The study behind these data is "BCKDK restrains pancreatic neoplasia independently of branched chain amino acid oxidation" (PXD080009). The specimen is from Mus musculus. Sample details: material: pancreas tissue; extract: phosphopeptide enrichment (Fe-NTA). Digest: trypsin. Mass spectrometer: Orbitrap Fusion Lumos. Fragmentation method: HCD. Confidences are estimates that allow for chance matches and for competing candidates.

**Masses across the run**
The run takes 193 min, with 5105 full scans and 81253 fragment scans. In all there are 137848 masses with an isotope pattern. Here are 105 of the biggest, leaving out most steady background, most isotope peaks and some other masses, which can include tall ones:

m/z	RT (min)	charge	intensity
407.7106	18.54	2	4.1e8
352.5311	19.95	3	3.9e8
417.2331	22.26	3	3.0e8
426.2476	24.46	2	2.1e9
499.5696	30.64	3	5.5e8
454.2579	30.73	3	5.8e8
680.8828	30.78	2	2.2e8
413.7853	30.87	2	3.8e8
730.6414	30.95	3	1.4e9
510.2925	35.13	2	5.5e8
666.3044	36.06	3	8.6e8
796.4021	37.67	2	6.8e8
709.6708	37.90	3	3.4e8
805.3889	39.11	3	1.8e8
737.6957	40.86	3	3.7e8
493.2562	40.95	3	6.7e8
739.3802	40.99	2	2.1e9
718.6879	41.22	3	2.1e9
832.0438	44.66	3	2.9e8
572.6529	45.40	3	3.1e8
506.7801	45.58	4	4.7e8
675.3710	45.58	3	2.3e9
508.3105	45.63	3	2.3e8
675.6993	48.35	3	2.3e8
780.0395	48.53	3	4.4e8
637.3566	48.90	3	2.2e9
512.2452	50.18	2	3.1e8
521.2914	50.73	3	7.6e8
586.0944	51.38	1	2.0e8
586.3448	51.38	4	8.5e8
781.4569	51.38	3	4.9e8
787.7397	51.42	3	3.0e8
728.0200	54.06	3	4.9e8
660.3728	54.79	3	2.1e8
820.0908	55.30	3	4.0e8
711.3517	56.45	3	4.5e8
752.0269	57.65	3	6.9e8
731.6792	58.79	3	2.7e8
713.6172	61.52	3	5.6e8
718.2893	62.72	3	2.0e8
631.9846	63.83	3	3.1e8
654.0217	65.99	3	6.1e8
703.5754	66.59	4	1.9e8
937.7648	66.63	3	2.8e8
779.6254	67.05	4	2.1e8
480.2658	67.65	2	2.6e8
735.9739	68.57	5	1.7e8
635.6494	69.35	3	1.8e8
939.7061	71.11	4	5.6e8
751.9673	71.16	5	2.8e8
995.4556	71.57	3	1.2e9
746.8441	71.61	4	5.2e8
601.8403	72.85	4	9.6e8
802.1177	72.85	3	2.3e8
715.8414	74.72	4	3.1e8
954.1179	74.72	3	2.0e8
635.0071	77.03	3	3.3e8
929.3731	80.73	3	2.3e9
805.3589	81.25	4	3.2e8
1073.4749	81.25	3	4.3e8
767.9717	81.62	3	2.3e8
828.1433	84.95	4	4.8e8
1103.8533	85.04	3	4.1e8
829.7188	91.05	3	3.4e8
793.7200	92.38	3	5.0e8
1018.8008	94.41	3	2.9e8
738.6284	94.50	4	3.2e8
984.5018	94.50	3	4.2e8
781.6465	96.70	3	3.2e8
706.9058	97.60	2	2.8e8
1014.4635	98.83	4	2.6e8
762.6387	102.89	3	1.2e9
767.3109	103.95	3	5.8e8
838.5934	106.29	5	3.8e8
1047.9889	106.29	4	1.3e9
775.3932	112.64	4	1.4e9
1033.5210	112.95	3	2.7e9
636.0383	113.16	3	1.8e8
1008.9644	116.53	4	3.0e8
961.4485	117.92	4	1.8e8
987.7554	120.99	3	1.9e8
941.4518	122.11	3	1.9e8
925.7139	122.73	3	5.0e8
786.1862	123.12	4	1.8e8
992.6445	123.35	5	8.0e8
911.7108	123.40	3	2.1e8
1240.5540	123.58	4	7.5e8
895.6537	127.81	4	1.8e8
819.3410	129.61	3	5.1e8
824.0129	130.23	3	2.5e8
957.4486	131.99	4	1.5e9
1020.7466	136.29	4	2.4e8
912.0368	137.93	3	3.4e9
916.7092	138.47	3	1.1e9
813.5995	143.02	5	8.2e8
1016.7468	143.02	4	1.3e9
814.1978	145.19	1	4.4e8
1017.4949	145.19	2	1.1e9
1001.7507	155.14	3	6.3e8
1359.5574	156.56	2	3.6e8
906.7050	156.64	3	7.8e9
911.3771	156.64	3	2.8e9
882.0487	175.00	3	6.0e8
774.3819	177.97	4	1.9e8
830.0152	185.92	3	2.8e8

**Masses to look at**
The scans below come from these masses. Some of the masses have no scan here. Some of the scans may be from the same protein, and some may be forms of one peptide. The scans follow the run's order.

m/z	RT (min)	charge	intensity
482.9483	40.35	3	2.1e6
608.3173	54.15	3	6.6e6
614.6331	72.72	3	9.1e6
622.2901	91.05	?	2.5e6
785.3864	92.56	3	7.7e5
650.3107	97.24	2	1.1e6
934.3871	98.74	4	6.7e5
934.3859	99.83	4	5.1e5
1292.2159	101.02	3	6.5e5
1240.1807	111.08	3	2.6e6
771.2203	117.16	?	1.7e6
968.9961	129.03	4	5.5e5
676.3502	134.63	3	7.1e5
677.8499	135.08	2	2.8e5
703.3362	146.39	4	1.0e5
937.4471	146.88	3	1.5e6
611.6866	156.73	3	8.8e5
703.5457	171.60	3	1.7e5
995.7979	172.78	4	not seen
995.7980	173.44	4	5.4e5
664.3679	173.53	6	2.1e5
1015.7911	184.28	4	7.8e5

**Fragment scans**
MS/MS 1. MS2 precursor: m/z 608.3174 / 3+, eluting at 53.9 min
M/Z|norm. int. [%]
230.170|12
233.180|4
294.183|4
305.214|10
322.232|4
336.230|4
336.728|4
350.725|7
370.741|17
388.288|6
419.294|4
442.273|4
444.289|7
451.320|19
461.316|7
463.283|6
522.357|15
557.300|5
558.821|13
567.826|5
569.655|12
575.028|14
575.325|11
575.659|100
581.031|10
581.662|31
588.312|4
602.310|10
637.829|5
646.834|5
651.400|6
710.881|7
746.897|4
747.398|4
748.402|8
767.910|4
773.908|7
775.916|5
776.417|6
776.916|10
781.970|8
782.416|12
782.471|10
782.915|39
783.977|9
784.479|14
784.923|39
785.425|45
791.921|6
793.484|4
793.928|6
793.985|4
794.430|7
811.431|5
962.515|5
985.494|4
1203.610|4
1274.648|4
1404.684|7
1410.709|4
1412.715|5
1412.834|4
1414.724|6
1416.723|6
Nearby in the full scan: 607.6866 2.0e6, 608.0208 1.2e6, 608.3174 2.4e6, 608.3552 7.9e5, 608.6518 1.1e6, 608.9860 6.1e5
Matched peaks: {"tag ion": 305.214, "b3(2+)": 336.230, "b4-H3PO4(2+)": 370.741, "y1": 451.320, "b1": 461.316, "y2": 522.357, "prec-H3PO4(3+)": 575.659, "prec-H2O(3+)": 602.310, "b9-H3PO4(2+)": 637.829, "y3": 651.400, "y4": 811.431, "y6": 985.494, "b8-H3PO4": 1203.610, "b9-H3PO4": 1274.648}
What it could be:
  [TMTpro]-RPLS[Phospho]SSC[Carbamidomethyl]EAK[TMTpro], 0.99

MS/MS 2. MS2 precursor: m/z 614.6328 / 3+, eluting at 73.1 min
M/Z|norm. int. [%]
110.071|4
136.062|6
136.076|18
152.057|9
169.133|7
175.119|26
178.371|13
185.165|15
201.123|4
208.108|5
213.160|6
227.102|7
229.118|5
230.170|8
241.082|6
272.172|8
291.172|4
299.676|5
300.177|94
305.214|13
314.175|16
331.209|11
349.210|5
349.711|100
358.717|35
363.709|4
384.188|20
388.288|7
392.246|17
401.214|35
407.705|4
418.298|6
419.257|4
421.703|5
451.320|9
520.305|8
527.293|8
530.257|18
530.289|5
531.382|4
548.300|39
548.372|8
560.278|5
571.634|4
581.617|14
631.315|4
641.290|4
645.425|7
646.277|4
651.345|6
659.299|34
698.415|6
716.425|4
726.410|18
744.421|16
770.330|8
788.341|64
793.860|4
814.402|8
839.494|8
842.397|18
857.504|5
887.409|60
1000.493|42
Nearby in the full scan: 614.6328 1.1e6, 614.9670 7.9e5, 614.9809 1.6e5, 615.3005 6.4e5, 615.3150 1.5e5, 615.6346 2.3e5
Matched peaks: {"y1": 175.119, "internal-VL-CO": 185.165, "internal-VE-CO": 201.123, "internal-VL": 213.160, "internal-EP": 227.102, "internal-VE": 229.118, "tag ion": 305.214, "y3-NH3": 384.188, "b1": 392.246, "y3": 401.214, "y4": 530.257, "b3-H3PO4": 548.300, "y5-H2O": 641.290, "b3": 646.277, "y5": 659.299, "b5-H3PO4": 744.421, "y6-H2O": 770.330, "y6": 788.341, "a5": 814.402, "b5": 842.397, "b6-H3PO4": 857.504, "y7": 887.409, "y8": 1000.493}
What it could be:
  [TMTpro]-SSS[Phospho]PVLVEEEPER, 0.75
  [TMTpro]-SS[Phospho]SPVLVEEEPER, 0.25

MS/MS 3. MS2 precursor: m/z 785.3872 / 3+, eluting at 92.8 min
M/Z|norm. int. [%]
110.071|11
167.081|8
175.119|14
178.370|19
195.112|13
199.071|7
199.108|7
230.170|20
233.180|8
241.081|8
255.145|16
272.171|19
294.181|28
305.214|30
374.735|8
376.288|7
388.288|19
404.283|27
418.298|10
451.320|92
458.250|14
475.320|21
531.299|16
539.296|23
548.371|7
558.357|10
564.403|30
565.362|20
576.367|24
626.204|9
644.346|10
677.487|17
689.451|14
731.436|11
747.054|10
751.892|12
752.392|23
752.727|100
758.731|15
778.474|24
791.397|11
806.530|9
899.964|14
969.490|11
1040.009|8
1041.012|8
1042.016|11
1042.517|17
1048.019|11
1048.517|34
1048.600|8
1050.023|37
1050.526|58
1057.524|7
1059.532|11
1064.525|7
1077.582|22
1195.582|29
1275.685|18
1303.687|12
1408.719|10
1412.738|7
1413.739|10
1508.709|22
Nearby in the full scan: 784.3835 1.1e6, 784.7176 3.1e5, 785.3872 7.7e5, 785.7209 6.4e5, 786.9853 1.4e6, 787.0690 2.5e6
Matched peaks: {"y1": 175.119, "y2-NH3": 255.145, "y2": 272.171, "tag ion": 305.214, "b4(2+)": 374.735, "b1": 418.298, "y3": 458.250, "b7(2+)": 531.299, "b9(2+)": 644.346, "b4-NH3": 731.436, "b11(2+)": 751.892, "prec-H3PO4(3+)": 752.727, "b14-H3PO4(2+)": 899.964, "y8-H3PO4": 969.490, "y10-H3PO4": 1195.582, "y13-H3PO4": 1508.709}
What it could be:
  [TMTpro]-LSSRPSEPETNLNS[Phospho]WPR, 0.98

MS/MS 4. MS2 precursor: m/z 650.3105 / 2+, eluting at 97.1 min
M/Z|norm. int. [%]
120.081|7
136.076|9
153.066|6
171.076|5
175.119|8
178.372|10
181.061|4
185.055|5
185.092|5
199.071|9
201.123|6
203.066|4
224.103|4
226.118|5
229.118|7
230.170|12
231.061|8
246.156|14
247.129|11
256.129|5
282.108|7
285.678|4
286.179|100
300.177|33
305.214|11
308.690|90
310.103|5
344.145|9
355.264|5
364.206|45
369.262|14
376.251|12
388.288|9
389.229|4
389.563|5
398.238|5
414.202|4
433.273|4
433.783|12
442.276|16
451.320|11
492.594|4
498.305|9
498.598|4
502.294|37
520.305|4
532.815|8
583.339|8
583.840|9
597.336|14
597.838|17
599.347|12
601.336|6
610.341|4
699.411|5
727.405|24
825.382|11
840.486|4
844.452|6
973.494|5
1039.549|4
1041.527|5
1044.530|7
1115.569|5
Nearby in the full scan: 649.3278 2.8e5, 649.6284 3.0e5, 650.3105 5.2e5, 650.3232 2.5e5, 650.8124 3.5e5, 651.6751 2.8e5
Matched peaks: {"y2-H2O": 229.118, "y2": 247.129, "tag ion": 305.214, "y3-H2O": 344.145, "b1": 376.251, "b2": 433.273, "b3-H3PO4": 502.294, "b4-H3PO4": 599.347, "b5-H3PO4": 727.405, "b5": 825.382, "b6-H3PO4": 840.486}
What it could be:
  [TMTpro]-AGS[Phospho]PQLDDI, 0.99

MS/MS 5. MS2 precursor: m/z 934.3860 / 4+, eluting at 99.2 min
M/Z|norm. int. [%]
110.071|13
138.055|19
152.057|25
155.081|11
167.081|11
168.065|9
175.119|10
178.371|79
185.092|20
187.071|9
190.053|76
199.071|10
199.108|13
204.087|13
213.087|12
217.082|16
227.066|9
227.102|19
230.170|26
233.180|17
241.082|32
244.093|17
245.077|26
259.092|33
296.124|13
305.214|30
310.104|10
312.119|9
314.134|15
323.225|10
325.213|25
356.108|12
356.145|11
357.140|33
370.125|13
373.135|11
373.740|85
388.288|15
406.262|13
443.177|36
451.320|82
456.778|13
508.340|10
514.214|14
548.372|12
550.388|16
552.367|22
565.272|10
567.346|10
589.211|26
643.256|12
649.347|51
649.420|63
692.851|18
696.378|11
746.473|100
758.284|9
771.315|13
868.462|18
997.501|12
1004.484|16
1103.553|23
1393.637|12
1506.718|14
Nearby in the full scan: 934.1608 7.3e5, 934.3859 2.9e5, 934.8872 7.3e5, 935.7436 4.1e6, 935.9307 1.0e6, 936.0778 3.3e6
Matched peaks: {"b1": 190.053, "internal-AGD": 244.093, "internal-PSE-H2O": 296.124, "tag ion": 305.214, "internal-PSE": 314.134, "y3(2+)": 325.213, "b3-CH4SO": 370.125, "internal-EAGD": 373.135, "y4(2+)": 373.740, "internal-PSEE": 443.177, "y1": 451.320, "internal-PSEEA": 514.214, "y2": 552.367, "internal-PGMGMD": 589.211, "internal-PSEEAE": 643.256, "y3": 649.420, "y4": 746.473}
What it could be:
  [Acetyl]-M[Oxidation]EDPSEEAEQPS[Phospho]GDPGMGMDSVEAGDTTPPTK[TMTpro], 0.20
  [Acetyl]-MEDPS[Phospho]EEAEQPSGDPGM[Oxidation]GMDSVEAGDTTPPTK[TMTpro], 0.15

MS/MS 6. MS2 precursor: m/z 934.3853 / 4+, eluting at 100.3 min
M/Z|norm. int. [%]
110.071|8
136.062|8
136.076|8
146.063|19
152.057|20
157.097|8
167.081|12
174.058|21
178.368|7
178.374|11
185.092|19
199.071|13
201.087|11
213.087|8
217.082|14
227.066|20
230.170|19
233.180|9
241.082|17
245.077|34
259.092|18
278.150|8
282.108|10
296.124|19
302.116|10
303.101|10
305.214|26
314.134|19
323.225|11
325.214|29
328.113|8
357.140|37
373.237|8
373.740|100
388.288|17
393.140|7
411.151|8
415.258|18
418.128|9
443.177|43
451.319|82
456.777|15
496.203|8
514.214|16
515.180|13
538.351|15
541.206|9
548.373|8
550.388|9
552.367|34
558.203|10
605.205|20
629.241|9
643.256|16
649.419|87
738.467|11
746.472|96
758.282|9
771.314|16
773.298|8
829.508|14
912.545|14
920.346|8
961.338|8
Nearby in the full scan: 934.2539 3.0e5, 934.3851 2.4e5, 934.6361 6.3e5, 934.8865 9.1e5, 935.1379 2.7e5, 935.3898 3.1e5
Matched peaks: {"a1": 146.063, "internal-PS-CO": 157.097, "internal-PS-H2O": 167.081, "b1": 174.058, "internal-PS": 185.092, "internal-SE-H2O": 199.071, "internal-EA": 201.087, "internal-DP": 213.087, "internal-SE": 217.082, "internal-ED-H2O": 227.066, "internal-EE-H2O": 241.082, "internal-ED": 245.077, "internal-EE": 259.092, "internal-PSE-H2O": 296.124, "internal-PGM[Oxidation]": 302.116, "b2": 303.101, "tag ion": 305.214, "internal-PSE": 314.134, "y3(2+)": 325.214, "internal-PSGD": 357.140, "y4(2+)": 373.740, "y5-H3PO4(2+)": 415.258, "b3": 418.128, "internal-PSEE": 443.177, "y1": 451.319, "internal-PSEEA": 514.214, "b4": 515.180, "y2": 552.367, "internal-PGM[Oxidation]GMD": 605.205, "internal-PSEEAE": 643.256, "y3": 649.419, "y4": 746.472, "y5-H3PO4": 829.508}
What it could be:
  [Acetyl]-MEDPSEEAEQPSGDPGM[Oxidation]GMDSVEAGDTT[Phospho]PPTK[TMTpro], 0.85

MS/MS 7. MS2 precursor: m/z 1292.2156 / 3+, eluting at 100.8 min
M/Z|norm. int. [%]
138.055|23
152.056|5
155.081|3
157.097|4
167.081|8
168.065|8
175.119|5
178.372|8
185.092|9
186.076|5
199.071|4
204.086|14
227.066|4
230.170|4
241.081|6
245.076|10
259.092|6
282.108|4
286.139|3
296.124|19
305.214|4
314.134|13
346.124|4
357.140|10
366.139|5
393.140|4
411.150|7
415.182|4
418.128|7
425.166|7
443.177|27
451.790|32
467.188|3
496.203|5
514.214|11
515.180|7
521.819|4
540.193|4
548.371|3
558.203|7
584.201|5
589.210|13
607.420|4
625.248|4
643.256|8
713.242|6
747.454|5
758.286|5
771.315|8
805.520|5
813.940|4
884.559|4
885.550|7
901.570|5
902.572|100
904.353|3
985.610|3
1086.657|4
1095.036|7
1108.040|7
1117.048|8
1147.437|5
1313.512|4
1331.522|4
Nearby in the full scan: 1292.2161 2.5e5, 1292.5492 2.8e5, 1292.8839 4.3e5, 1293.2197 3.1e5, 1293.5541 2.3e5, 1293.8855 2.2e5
Matched peaks: {"y1": 175.119, "internal-PSE-H2O": 296.124, "tag ion": 305.214, "internal-PSE": 314.134, "internal-SEE": 346.124, "internal-PSGD": 357.140, "b3": 418.128, "internal-PSEE": 443.177, "y5(2+)": 451.790, "internal-PSEEA": 514.214, "b4": 515.180, "b5-H2O": 584.201, "internal-PGMGMD": 589.210, "y2": 607.420, "internal-PSEEAE": 643.256, "b6-H2O": 713.242, "y4": 805.520, "y5-H2O": 884.559, "y5-NH3": 885.550, "y5": 902.572, "y6-H3PO4": 985.610, "y7-H3PO4": 1086.657, "y19-H3PO4(2+)": 1117.048}
What it could be:
  [Acetyl]-MEDPSEEAEQPSGDPGMGMDSVEAGDTT[Phospho]PPTK[TMTpro]R, 0.75
  [Acetyl]-MEDPSEEAEQPSGDPGMGMDS[Phospho]VEAGDTTPPTK[TMTpro]R, 0.05
  [Acetyl]-MEDPSEEAEQPSGDPGMGMDSVEAGDT[Phospho]TPPTK[TMTpro]R, 0.05

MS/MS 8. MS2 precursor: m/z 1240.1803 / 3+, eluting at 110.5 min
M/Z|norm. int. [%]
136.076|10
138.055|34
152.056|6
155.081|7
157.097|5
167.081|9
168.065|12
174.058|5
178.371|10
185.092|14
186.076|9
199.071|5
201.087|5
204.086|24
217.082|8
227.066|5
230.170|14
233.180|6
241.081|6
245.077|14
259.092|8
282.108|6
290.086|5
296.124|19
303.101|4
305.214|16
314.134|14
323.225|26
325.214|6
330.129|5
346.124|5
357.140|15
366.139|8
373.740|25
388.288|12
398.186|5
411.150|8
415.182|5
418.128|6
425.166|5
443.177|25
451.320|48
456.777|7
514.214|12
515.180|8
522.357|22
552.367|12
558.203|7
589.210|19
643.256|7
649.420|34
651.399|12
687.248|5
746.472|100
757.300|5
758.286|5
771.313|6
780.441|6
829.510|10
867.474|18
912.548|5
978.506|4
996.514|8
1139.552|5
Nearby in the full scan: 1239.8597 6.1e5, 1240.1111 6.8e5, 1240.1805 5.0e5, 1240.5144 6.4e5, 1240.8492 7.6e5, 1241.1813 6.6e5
Compared with scan 6, the neutral mass is about 15.99 Da lighter. Recurring here: that scan's b3, b4, y1, y2, y3, y3(2+), y4 and y4(2+).
Matched peaks: {"b1": 174.058, "internal-PSE-H2O": 296.124, "b2": 303.101, "tag ion": 305.214, "internal-PSE": 314.134, "y3(2+)": 325.214, "internal-EEA": 330.129, "internal-SEE": 346.124, "internal-PSGD": 357.140, "y4(2+)": 373.740, "b3": 418.128, "internal-PSEE": 443.177, "y1": 451.320, "internal-PSEEA": 514.214, "b4": 515.180, "y2": 552.367, "internal-PGMGMD": 589.210, "internal-PSEEAE": 643.256, "y3": 649.420, "y4": 746.472, "y5-H3PO4": 829.510}
What it could be:
  [Acetyl]-MEDPSEEAEQPSGDPGMGMDSVEAGDTT[Phospho]PPTK[TMTpro], 0.80

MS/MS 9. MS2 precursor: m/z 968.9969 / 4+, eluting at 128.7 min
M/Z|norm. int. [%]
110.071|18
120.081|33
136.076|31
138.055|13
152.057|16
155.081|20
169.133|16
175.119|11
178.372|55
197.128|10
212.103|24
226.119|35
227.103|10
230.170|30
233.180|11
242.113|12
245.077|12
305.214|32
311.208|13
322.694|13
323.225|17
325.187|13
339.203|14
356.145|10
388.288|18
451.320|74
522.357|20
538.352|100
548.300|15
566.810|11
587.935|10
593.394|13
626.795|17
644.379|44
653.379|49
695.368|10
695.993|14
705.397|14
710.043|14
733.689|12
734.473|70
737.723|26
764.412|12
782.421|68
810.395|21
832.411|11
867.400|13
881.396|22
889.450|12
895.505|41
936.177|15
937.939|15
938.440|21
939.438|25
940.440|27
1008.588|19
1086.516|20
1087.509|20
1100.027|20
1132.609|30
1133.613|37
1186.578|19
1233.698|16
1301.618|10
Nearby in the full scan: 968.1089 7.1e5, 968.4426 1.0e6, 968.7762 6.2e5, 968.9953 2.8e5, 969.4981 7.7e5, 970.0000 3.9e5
Matched peaks: {"imm H": 110.071, "internal-PGA": 226.119, "internal-SPG": 242.113, "tag ion": 305.214, "b3-H3PO4(2+)": 322.694, "internal-LPN": 325.187, "internal-PGAL": 339.203, "y1": 451.320, "y2": 538.352, "b12(3+)": 587.935, "b8-H2O(2+)": 626.795, "b3-H3PO4": 644.379, "y3": 653.379, "b15(3+)": 695.993, "b16(3+)": 733.689, "y4-H2O": 764.412, "y4": 782.421, "b12-H3PO4(2+)": 832.411, "b12(2+)": 881.396, "y5": 895.505, "b13(2+)": 937.939, "b13(2+)+i": 938.440, "y6": 1008.588, "b16(2+)": 1100.027, "y9": 1233.698}
What it could be:
  [TMTpro]-RNS[Phospho]PMAQTPPC[Carbamidomethyl]HLPNIPGVTSPGALIEDSK[TMTpro], 0.75
  [TMTpro]-RNSPMAQT[Phospho]PPC[Carbamidomethyl]HLPNIPGVTSPGALIEDSK[TMTpro], 0.15

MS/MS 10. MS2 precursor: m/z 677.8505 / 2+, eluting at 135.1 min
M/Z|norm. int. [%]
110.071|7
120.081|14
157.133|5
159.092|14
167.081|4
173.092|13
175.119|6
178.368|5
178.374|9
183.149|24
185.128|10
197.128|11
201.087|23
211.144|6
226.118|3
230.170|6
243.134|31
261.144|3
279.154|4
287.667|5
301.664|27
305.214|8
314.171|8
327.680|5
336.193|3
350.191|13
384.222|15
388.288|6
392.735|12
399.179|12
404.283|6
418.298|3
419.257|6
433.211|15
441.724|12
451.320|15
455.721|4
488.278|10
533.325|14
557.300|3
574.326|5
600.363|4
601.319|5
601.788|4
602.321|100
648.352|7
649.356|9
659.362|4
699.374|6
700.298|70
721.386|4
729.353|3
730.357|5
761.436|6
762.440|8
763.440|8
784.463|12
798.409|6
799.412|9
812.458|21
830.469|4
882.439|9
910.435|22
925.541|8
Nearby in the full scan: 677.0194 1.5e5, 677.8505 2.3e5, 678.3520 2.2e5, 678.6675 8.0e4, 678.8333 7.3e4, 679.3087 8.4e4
Matched peaks: {"y2-H2O": 243.134, "y2": 261.144, "tag ion": 305.214, "y3-H2O": 314.171, "b1": 419.257, "b2-H3PO4": 488.278, "b3-H3PO4": 602.321, "b4-H3PO4": 699.374, "b3": 700.298, "b5-H3PO4": 812.458, "a5": 882.439, "b5": 910.435, "b6-H3PO4": 925.541}
What it could be:
  [TMTpro]-NS[Phospho]NPIIAEL, 0.99

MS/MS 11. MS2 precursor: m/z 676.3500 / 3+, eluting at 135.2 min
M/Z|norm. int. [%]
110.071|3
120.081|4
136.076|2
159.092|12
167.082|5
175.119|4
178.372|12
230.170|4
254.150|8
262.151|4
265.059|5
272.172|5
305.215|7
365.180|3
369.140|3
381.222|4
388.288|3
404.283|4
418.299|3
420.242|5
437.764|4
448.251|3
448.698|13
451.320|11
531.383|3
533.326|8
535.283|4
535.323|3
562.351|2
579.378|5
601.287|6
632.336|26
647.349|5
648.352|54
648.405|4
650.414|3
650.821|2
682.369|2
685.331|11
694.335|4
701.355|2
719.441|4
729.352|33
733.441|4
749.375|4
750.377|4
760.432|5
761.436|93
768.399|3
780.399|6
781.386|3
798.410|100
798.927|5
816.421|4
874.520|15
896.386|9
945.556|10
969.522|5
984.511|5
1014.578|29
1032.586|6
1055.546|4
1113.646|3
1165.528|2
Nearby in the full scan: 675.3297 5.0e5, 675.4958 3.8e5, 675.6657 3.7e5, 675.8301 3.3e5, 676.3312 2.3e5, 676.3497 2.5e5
Matched peaks: {"y1": 175.119, "y2": 262.151, "internal-PS[Phospho]": 265.059, "tag ion": 305.215, "b1": 420.242, "y4": 448.251, "y8(2+)": 448.698, "b2": 533.326, "y5": 535.283, "y6": 632.336, "b3": 648.352, "y7-H3PO4": 701.355, "a4": 733.441, "b4": 761.436, "y8-H3PO4": 798.410, "b5": 874.520, "y8": 896.386, "b6": 945.556, "y10-H3PO4": 984.511, "b7-H2O": 1014.578, "b7": 1032.586, "y11-H3PO4": 1055.546, "b8-H2O": 1113.646}
What it could be:
  [TMTpro]-DLDLLASVPS[Phospho]PSSVSR, 0.99

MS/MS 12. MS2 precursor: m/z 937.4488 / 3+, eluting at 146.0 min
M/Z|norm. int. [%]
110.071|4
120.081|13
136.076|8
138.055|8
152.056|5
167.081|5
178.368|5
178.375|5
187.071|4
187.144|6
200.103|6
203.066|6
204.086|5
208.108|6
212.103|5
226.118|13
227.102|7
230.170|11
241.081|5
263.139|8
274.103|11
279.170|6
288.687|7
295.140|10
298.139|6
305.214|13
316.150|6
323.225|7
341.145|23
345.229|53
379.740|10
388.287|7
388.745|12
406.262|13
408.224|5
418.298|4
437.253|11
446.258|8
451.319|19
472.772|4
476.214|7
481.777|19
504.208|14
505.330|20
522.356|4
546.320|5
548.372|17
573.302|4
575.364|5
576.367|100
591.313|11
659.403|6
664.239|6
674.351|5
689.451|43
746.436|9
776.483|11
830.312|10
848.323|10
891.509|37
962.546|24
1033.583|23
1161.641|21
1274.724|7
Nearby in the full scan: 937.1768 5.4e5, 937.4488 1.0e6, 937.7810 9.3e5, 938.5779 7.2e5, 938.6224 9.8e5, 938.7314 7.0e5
Matched peaks: {"imm F": 120.081, "imm Y": 136.076, "internal-DA": 187.071, "internal-AQ": 200.103, "internal-SD": 203.066, "internal-PGG": 212.103, "internal-PQ": 226.118, "internal-SDA": 274.103, "y2": 279.170, "internal-ISD-H2O": 298.139, "tag ion": 305.214, "internal-ISD": 316.150, "internal-PQD": 341.145, "b1": 406.262, "internal-PQDY": 504.208, "b2": 505.330, "a3": 548.372, "y6-H2O": 573.302, "b3": 576.367, "y6": 591.313, "internal-PQDYC[Carbamidomethyl]": 664.239, "y7-H3PO4": 674.351, "b4": 689.451, "b5": 776.483, "b6": 891.509, "b7": 962.546, "b8": 1033.583, "b9": 1161.641, "b10": 1274.724}
What it could be:
  [TMTpro]-TVAISDAAQLPQDYC[Carbamidomethyl]TT[Phospho]PGGTLF, 0.85
  [TMTpro]-TVAISDAAQLPQDY[Phospho]C[Carbamidomethyl]TTPGGTLF, 0.05
  [TMTpro]-TVAISDAAQLPQDYC[Carbamidomethyl]T[Phospho]TPGGTLF, 0.05

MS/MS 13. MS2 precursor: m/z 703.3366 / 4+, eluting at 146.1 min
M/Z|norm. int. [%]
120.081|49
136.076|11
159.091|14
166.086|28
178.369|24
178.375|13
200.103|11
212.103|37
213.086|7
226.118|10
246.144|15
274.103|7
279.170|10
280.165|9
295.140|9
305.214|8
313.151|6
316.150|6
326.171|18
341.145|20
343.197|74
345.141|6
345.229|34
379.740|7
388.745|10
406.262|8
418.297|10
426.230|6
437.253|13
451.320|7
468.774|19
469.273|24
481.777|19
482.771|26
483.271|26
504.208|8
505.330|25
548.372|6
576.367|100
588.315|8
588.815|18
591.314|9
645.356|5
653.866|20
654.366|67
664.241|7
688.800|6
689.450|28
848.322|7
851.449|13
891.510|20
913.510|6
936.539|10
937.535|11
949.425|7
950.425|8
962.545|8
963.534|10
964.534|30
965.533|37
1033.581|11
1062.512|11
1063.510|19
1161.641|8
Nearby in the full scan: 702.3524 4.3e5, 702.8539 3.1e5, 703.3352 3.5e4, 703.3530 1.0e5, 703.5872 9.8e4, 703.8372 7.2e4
The same neutral mass as scan 12, in a different charge state and at about the same time. The peaks in common include scan 12's b3, b4, b6, b7, b8, b9, y2 and y6.
Matched peaks: {"imm F": 120.081, "imm Y": 136.076, "y1": 166.086, "internal-PGG": 212.103, "internal-SDA": 274.103, "y2": 279.170, "tag ion": 305.214, "internal-PGGT": 313.151, "internal-ISD": 316.150, "internal-PQD": 341.145, "internal-SDAA": 345.141, "b1": 406.262, "internal-PQDY": 504.208, "b2": 505.330, "a3": 548.372, "b3": 576.367, "y6": 591.314, "internal-PQDYC[Carbamidomethyl]": 664.241, "b4": 689.450, "b6": 891.510, "b7": 962.545, "b8": 1033.581, "b9": 1161.641}
What it could be:
  [TMTpro]-TVAISDAAQLPQDYC[Carbamidomethyl]TT[Phospho]PGGTLF, 0.60
  [TMTpro]-TVAISDAAQLPQDY[Phospho]C[Carbamidomethyl]TTPGGTLF, 0.25
  [TMTpro]-TVAISDAAQLPQDYC[Carbamidomethyl]T[Phospho]TPGGTLF, 0.10

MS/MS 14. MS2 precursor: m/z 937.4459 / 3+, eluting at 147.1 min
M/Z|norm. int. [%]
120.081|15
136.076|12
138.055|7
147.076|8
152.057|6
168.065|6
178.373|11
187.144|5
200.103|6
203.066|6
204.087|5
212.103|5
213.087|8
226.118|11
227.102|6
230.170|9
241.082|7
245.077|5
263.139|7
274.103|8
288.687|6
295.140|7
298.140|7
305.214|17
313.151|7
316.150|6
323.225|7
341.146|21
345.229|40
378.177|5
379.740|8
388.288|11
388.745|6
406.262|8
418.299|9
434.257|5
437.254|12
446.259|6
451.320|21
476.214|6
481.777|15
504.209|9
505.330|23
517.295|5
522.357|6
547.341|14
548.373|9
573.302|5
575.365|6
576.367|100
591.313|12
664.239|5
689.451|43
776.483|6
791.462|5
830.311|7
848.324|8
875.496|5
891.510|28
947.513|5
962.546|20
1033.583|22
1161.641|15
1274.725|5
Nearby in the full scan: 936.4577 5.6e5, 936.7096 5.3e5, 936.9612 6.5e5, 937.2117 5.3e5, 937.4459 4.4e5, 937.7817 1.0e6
The same precursor as scan 12. The peaks in common include scan 12's b4, b5, b6, b7, b8, b9, b10 and y6.
Matched peaks: {"imm F": 120.081, "imm Y": 136.076, "internal-AQ": 200.103, "internal-SD": 203.066, "internal-PGG": 212.103, "internal-PQ": 226.118, "internal-SDA": 274.103, "internal-ISD-H2O": 298.140, "tag ion": 305.214, "internal-PGGT": 313.151, "internal-ISD": 316.150, "internal-PQD": 341.146, "b1": 406.262, "internal-PQDY": 504.209, "b2": 505.330, "a3": 548.373, "y6-H2O": 573.302, "b3": 576.367, "y6": 591.313, "internal-PQDYC[Carbamidomethyl]": 664.239, "b4": 689.451, "b5": 776.483, "b6": 891.510, "b7": 962.546, "b8": 1033.583, "b9": 1161.641, "b10": 1274.725}
What it could be:
  [TMTpro]-TVAISDAAQLPQDYC[Carbamidomethyl]TT[Phospho]PGGTLF, 0.60
  [TMTpro]-TVAISDAAQLPQDY[Phospho]C[Carbamidomethyl]TTPGGTLF, 0.20
  [TMTpro]-TVAISDAAQLPQDYC[Carbamidomethyl]T[Phospho]TPGGTLF, 0.15

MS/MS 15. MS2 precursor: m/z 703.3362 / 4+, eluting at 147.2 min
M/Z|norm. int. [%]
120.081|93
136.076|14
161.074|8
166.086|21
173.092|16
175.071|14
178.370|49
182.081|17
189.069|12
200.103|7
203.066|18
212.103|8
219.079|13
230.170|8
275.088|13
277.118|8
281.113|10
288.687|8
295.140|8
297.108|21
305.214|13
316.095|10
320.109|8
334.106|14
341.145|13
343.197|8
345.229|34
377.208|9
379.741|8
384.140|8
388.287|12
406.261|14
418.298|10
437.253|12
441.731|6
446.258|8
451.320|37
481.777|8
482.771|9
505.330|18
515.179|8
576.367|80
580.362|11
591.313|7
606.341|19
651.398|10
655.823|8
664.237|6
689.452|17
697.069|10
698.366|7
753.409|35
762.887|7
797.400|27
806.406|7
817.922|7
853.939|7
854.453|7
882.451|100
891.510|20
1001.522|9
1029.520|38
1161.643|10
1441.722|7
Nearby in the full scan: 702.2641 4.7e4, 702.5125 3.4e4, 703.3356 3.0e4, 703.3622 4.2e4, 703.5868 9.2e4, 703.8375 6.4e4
Matched peaks: {"imm F": 120.081, "imm Y": 136.076, "y1": 166.086, "internal-PGG": 212.103, "tag ion": 305.214, "internal-PQD": 341.145, "b1": 406.261, "b2": 505.330, "b3": 576.367, "y6": 591.313, "internal-PQDYC[Carbamidomethyl]": 664.237, "b4": 689.452, "b6": 891.510, "b9": 1161.643}
What it could be:
  [TMTpro]-TVAISDAAQLPQDYC[Carbamidomethyl]TT[Phospho]PGGTLF, 0.45
  [TMTpro]-TVAISDAAQLPQDY[Phospho]C[Carbamidomethyl]TTPGGTLF, 0.35
  [TMTpro]-TVAISDAAQLPQDYC[Carbamidomethyl]T[Phospho]TPGGTLF, 0.10

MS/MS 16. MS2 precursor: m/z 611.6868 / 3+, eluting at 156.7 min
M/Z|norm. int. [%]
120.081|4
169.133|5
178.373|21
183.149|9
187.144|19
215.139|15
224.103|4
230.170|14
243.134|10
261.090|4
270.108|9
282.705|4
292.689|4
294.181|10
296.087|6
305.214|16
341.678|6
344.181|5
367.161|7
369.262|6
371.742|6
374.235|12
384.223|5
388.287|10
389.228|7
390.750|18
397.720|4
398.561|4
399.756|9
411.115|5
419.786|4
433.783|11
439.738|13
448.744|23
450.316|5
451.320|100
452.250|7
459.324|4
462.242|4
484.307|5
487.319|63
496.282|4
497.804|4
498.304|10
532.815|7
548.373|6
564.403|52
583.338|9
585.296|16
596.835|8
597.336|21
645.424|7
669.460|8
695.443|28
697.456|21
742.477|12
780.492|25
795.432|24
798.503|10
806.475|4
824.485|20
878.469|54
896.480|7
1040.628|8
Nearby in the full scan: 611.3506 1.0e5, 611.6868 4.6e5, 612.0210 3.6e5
Matched peaks: {"internal-IT-CO": 187.144, "internal-IT": 215.139, "internal-IE": 243.134, "internal-EM": 261.090, "y2(2+)": 282.705, "tag ion": 305.214, "internal-TIE": 344.181, "y1": 451.320, "b2-H3PO4": 487.319, "y2": 564.403, "b2": 585.296, "y3": 695.443, "b4-H3PO4": 697.456, "b4": 795.432, "b5-H3PO4": 798.503, "y4-H2O": 806.475, "y4": 824.485, "b5-H2O": 878.469, "b5": 896.480, "b7-H3PO4": 1040.628}
What it could be:
  [TMTpro]-S[Phospho]LPITIEMLK[TMTpro], 0.99

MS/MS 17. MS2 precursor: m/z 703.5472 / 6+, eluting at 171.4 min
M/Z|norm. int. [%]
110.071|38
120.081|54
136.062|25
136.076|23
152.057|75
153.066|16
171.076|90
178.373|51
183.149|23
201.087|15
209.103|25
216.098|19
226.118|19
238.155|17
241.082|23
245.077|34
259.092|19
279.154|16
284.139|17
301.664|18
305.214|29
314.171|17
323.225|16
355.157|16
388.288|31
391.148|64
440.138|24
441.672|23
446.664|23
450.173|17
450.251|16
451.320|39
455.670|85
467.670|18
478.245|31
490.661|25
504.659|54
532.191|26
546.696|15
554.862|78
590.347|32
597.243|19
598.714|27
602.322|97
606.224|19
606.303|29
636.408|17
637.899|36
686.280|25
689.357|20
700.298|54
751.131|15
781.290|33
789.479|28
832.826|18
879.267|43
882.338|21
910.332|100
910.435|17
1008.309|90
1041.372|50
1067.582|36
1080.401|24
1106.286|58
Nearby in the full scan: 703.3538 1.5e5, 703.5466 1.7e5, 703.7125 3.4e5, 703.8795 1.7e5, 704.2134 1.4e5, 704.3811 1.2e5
Matched peaks: {"tag ion": 305.214, "y7(2+)": 554.862, "b3-H3PO4": 602.322, "y9-H3PO4(2+)": 637.899, "b3": 700.298, "b5": 910.435}
What it could be:
  [TMTpro]-NS[Phospho]NPIIAELSQAMNSGTVLSK[TMTpro]PS[Phospho]PPLPPK[TMTpro]R, 0.50

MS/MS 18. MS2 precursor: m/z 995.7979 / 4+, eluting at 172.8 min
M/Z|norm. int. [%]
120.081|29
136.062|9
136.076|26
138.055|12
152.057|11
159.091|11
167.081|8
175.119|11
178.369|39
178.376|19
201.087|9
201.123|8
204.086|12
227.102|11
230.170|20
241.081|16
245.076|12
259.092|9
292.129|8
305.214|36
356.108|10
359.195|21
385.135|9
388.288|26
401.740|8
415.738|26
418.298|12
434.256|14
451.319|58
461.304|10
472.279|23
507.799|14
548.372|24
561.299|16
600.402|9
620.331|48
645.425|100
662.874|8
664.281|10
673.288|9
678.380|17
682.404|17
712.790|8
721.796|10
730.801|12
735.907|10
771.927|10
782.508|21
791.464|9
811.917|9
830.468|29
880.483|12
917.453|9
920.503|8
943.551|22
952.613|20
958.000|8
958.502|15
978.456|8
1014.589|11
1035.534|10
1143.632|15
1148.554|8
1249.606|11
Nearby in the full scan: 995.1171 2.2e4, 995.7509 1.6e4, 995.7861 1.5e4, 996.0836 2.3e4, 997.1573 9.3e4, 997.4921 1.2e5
Matched peaks: {"tag ion": 305.214, "y1": 451.319, "y2": 548.372, "b3": 620.331, "y3": 645.425, "b5": 830.468, "b6": 943.551, "y6": 952.613, "b7": 1014.589, "b8": 1143.632}
What it could be:
  [TMTpro]-NSNPIIAELSQAMNSGTVLSK[TMTpro]PS[Phospho]PPLPPK[TMTpro], 0.50
  [TMTpro]-NSNPIIAELSQAMNS[Phospho]GTVLSK[TMTpro]PSPPLPPK[TMTpro], 0.15
  [TMTpro]-NSNPIIAELS[Phospho]QAMNSGTVLSK[TMTpro]PSPPLPPK[TMTpro], 0.05
  [TMTpro]-NSNPIIAELSQAMNSGT[Phospho]VLSK[TMTpro]PSPPLPPK[TMTpro], 0.05

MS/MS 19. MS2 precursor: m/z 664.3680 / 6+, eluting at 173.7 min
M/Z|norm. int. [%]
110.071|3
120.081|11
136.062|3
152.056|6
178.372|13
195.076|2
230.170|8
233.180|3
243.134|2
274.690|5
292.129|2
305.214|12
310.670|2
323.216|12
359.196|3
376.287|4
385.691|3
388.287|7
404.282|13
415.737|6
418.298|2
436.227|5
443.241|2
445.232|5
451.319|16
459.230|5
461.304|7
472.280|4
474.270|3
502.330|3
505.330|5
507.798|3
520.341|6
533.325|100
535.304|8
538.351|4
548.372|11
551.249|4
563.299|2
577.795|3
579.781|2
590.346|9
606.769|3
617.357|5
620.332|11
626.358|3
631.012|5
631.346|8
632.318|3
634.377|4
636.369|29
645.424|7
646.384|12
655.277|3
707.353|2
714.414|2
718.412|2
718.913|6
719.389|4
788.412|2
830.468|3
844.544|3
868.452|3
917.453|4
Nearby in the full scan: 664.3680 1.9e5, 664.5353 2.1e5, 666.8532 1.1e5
Matched peaks: {"y2(2+)": 274.690, "tag ion": 305.214, "y3(2+)": 323.216, "y1": 451.319, "y2": 548.372, "b3": 620.332, "y3": 645.424, "b5": 830.468}
What it could be:
  [TMTpro]-NSNPIIAELSQAMNSGTVLSK[TMTpro]PS[Phospho]PPLPPK[TMTpro] with an M+1 precursor, 0.30
  [TMTpro]-NSNPIIAELS[Phospho]QAMNSGTVLSK[TMTpro]PSPPLPPK[TMTpro] with an M+1 precursor, 0.10
  [TMTpro]-NSNPIIAELSQAMNS[Phospho]GTVLSK[TMTpro]PSPPLPPK[TMTpro] with an M+1 precursor, 0.10
  [TMTpro]-NSNPIIAELSQAMNSGTVLS[Phospho]K[TMTpro]PSPPLPPK[TMTpro] with an M+1 precursor, 0.05

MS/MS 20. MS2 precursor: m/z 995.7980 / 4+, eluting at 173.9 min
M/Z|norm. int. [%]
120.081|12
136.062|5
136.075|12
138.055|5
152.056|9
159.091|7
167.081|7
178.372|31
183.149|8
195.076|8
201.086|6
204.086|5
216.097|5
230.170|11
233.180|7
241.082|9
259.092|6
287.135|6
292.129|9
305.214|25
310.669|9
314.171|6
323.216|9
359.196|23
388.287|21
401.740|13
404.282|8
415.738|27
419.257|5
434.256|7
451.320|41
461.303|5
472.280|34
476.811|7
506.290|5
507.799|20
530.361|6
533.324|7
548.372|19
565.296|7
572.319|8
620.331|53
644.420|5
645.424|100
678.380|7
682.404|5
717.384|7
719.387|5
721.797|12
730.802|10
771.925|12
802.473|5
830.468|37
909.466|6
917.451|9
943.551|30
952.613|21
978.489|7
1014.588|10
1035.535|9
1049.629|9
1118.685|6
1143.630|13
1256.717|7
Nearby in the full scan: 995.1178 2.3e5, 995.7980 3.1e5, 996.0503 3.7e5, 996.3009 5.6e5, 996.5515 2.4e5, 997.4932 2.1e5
Matched peaks: {"internal-AE": 201.086, "internal-SQ": 216.097, "internal-SQA": 287.135, "tag ion": 305.214, "internal-IAE": 314.171, "y3(2+)": 323.216, "b1": 419.257, "y1": 451.320, "y6(2+)": 476.811, "b2": 506.290, "y2-H2O": 530.361, "y2": 548.372, "b3": 620.331, "y3": 645.424, "b4": 717.384, "a5": 802.473, "b5": 830.468, "b6": 943.551, "y6": 952.613, "b7": 1014.588, "y8-H3PO4": 1118.685, "b8": 1143.630, "b9": 1256.717}
What it could be:
  [TMTpro]-NSNPIIAELSQAMNSGTVLSK[TMTpro]PS[Phospho]PPLPPK[TMTpro], 0.80
  [TMTpro]-NSNPIIAELSQAMNS[Phospho]GTVLSK[TMTpro]PSPPLPPK[TMTpro], 0.05

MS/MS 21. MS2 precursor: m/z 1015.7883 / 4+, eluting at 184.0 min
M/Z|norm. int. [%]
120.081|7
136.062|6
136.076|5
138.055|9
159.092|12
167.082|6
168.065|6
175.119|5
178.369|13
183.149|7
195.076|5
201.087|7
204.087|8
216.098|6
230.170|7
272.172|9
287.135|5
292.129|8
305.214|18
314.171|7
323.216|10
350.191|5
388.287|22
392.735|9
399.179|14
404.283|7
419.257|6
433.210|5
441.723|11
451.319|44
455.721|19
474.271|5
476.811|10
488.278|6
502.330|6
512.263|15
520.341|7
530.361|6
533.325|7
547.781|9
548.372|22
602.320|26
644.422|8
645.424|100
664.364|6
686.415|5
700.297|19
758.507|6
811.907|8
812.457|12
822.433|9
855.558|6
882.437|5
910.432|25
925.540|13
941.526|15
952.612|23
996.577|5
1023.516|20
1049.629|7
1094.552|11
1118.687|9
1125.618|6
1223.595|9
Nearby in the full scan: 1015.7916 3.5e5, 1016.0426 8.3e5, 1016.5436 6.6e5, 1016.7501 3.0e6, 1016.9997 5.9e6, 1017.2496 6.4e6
Relative to scan 10, this peptide measures about 2705.44 Da heavier. Recurring here: scan 10's b1, b3 and b5.
Matched peaks: {"internal-AE": 201.087, "internal-SQ": 216.098, "internal-SQA": 287.135, "tag ion": 305.214, "internal-IAE": 314.171, "y3(2+)": 323.216, "b1": 419.257, "y1": 451.319, "y6(2+)": 476.811, "b2-H3PO4": 488.278, "internal-SK[TMTpro]-H2O": 502.330, "internal-SK[TMTpro]": 520.341, "y2-H2O": 530.361, "y2": 548.372, "b3-H3PO4": 602.320, "y3": 645.424, "b3": 700.297, "y4": 758.507, "b5-H3PO4": 812.457, "y5": 855.558, "a5": 882.437, "b5": 910.432, "b6-H3PO4": 925.540, "y6": 952.612, "b7-H3PO4": 996.577, "b6": 1023.516, "b7": 1094.552, "y8-H3PO4": 1118.687, "b8-H3PO4": 1125.618, "b8": 1223.595}
What it could be:
  [TMTpro]-NS[Phospho]NPIIAELSQAMNSGTVLSK[TMTpro]PS[Phospho]PPLPPK[TMTpro], 0.80
  [TMTpro]-NS[Phospho]NPIIAELSQAMNS[Phospho]GTVLSK[TMTpro]PSPPLPPK[TMTpro], 0.05

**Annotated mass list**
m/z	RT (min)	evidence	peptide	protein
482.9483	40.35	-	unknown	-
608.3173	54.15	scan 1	[TMTpro]-RPLS[Phospho]SSC[Carbamidomethyl]EAK[TMTpro]	Phactr4
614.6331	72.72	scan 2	[TMTpro]-SSS[Phospho]PVLVEEEPER (site uncertain)	Phactr4
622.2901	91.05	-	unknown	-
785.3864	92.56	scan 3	[TMTpro]-LSSRPSEPETNLNS[Phospho]WPR	Phactr4
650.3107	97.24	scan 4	[TMTpro]-AGS[Phospho]PQLDDI	Eif2b5
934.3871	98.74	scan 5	[Acetyl]-M[Oxidation]EDPSEEAEQPS[Phospho]GDPGMGMDSVEAGDTTPPTK[TMTpro] (only a guess)	Phactr4, if the peptide is right
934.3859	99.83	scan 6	[Acetyl]-MEDPSEEAEQPSGDPGM[Oxidation]GMDSVEAGDTT[Phospho]PPTK[TMTpro]	Phactr4
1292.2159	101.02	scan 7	[Acetyl]-MEDPSEEAEQPSGDPGMGMDSVEAGDTT[Phospho]PPTK[TMTpro]R (site uncertain)	Phactr4
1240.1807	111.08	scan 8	[Acetyl]-MEDPSEEAEQPSGDPGMGMDSVEAGDTT[Phospho]PPTK[TMTpro] (uncertain)	Phactr4, if the peptide is right
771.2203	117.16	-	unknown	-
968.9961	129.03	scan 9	[TMTpro]-RNS[Phospho]PMAQTPPC[Carbamidomethyl]HLPNIPGVTSPGALIEDSK[TMTpro] (site uncertain)	Eif4ebp2
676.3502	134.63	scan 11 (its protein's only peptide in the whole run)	[TMTpro]-DLDLLASVPS[Phospho]PSSVSR	Smap2 (rests on one peptide)
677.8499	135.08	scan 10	[TMTpro]-NS[Phospho]NPIIAEL	Phactr4
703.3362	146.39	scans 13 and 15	[TMTpro]-TVAISDAAQLPQDYC[Carbamidomethyl]TT[Phospho]PGGTLF (site uncertain)	Eif4ebp2
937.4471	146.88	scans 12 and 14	[TMTpro]-TVAISDAAQLPQDYC[Carbamidomethyl]TT[Phospho]PGGTLF (site uncertain)	Eif4ebp2
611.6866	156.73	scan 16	[TMTpro]-S[Phospho]LPITIEMLK[TMTpro]	Phactr4
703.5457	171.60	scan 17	[TMTpro]-NS[Phospho]NPIIAELSQAMNSGTVLSK[TMTpro]PS[Phospho]PPLPPK[TMTpro]R (uncertain)	Phactr4, if the peptide is right
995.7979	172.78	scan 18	[TMTpro]-NSNPIIAELSQAMNSGTVLSK[TMTpro]PS[Phospho]PPLPPK[TMTpro] (site uncertain)	Phactr4
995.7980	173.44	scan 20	[TMTpro]-NSNPIIAELSQAMNSGTVLSK[TMTpro]PS[Phospho]PPLPPK[TMTpro] (site uncertain)	Phactr4
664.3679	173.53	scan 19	[TMTpro]-NSNPIIAELSQAMNSGTVLSK[TMTpro]PS[Phospho]PPLPPK[TMTpro] with an M+1 precursor (only a guess)	Phactr4, if the peptide is right
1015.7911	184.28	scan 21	[TMTpro]-NS[Phospho]NPIIAELSQAMNSGTVLSK[TMTpro]PS[Phospho]PPLPPK[TMTpro] (site uncertain)	Phactr4

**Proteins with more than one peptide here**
- Scans 1, 2, 3, 6, 7, 10, 16, 18, 20 and 21: 8 peptides of Phosphatase and actin regulator 4 (Phactr4, Q501J7). These scans cover residues 1-33, 116-128, 171-180, 263-291, 457-466 and 544-560 of its 694 residues. Scans 5, 8, 17 and 19 may belong here too.
- Scans 9, 12, 13, 14 and 15: 2 peptides of Eukaryotic translation initiation factor 4E-binding protein 2 (Eif4ebp2, P70445). These scans cover residues 21-43 and 63-92 of its 120 residues.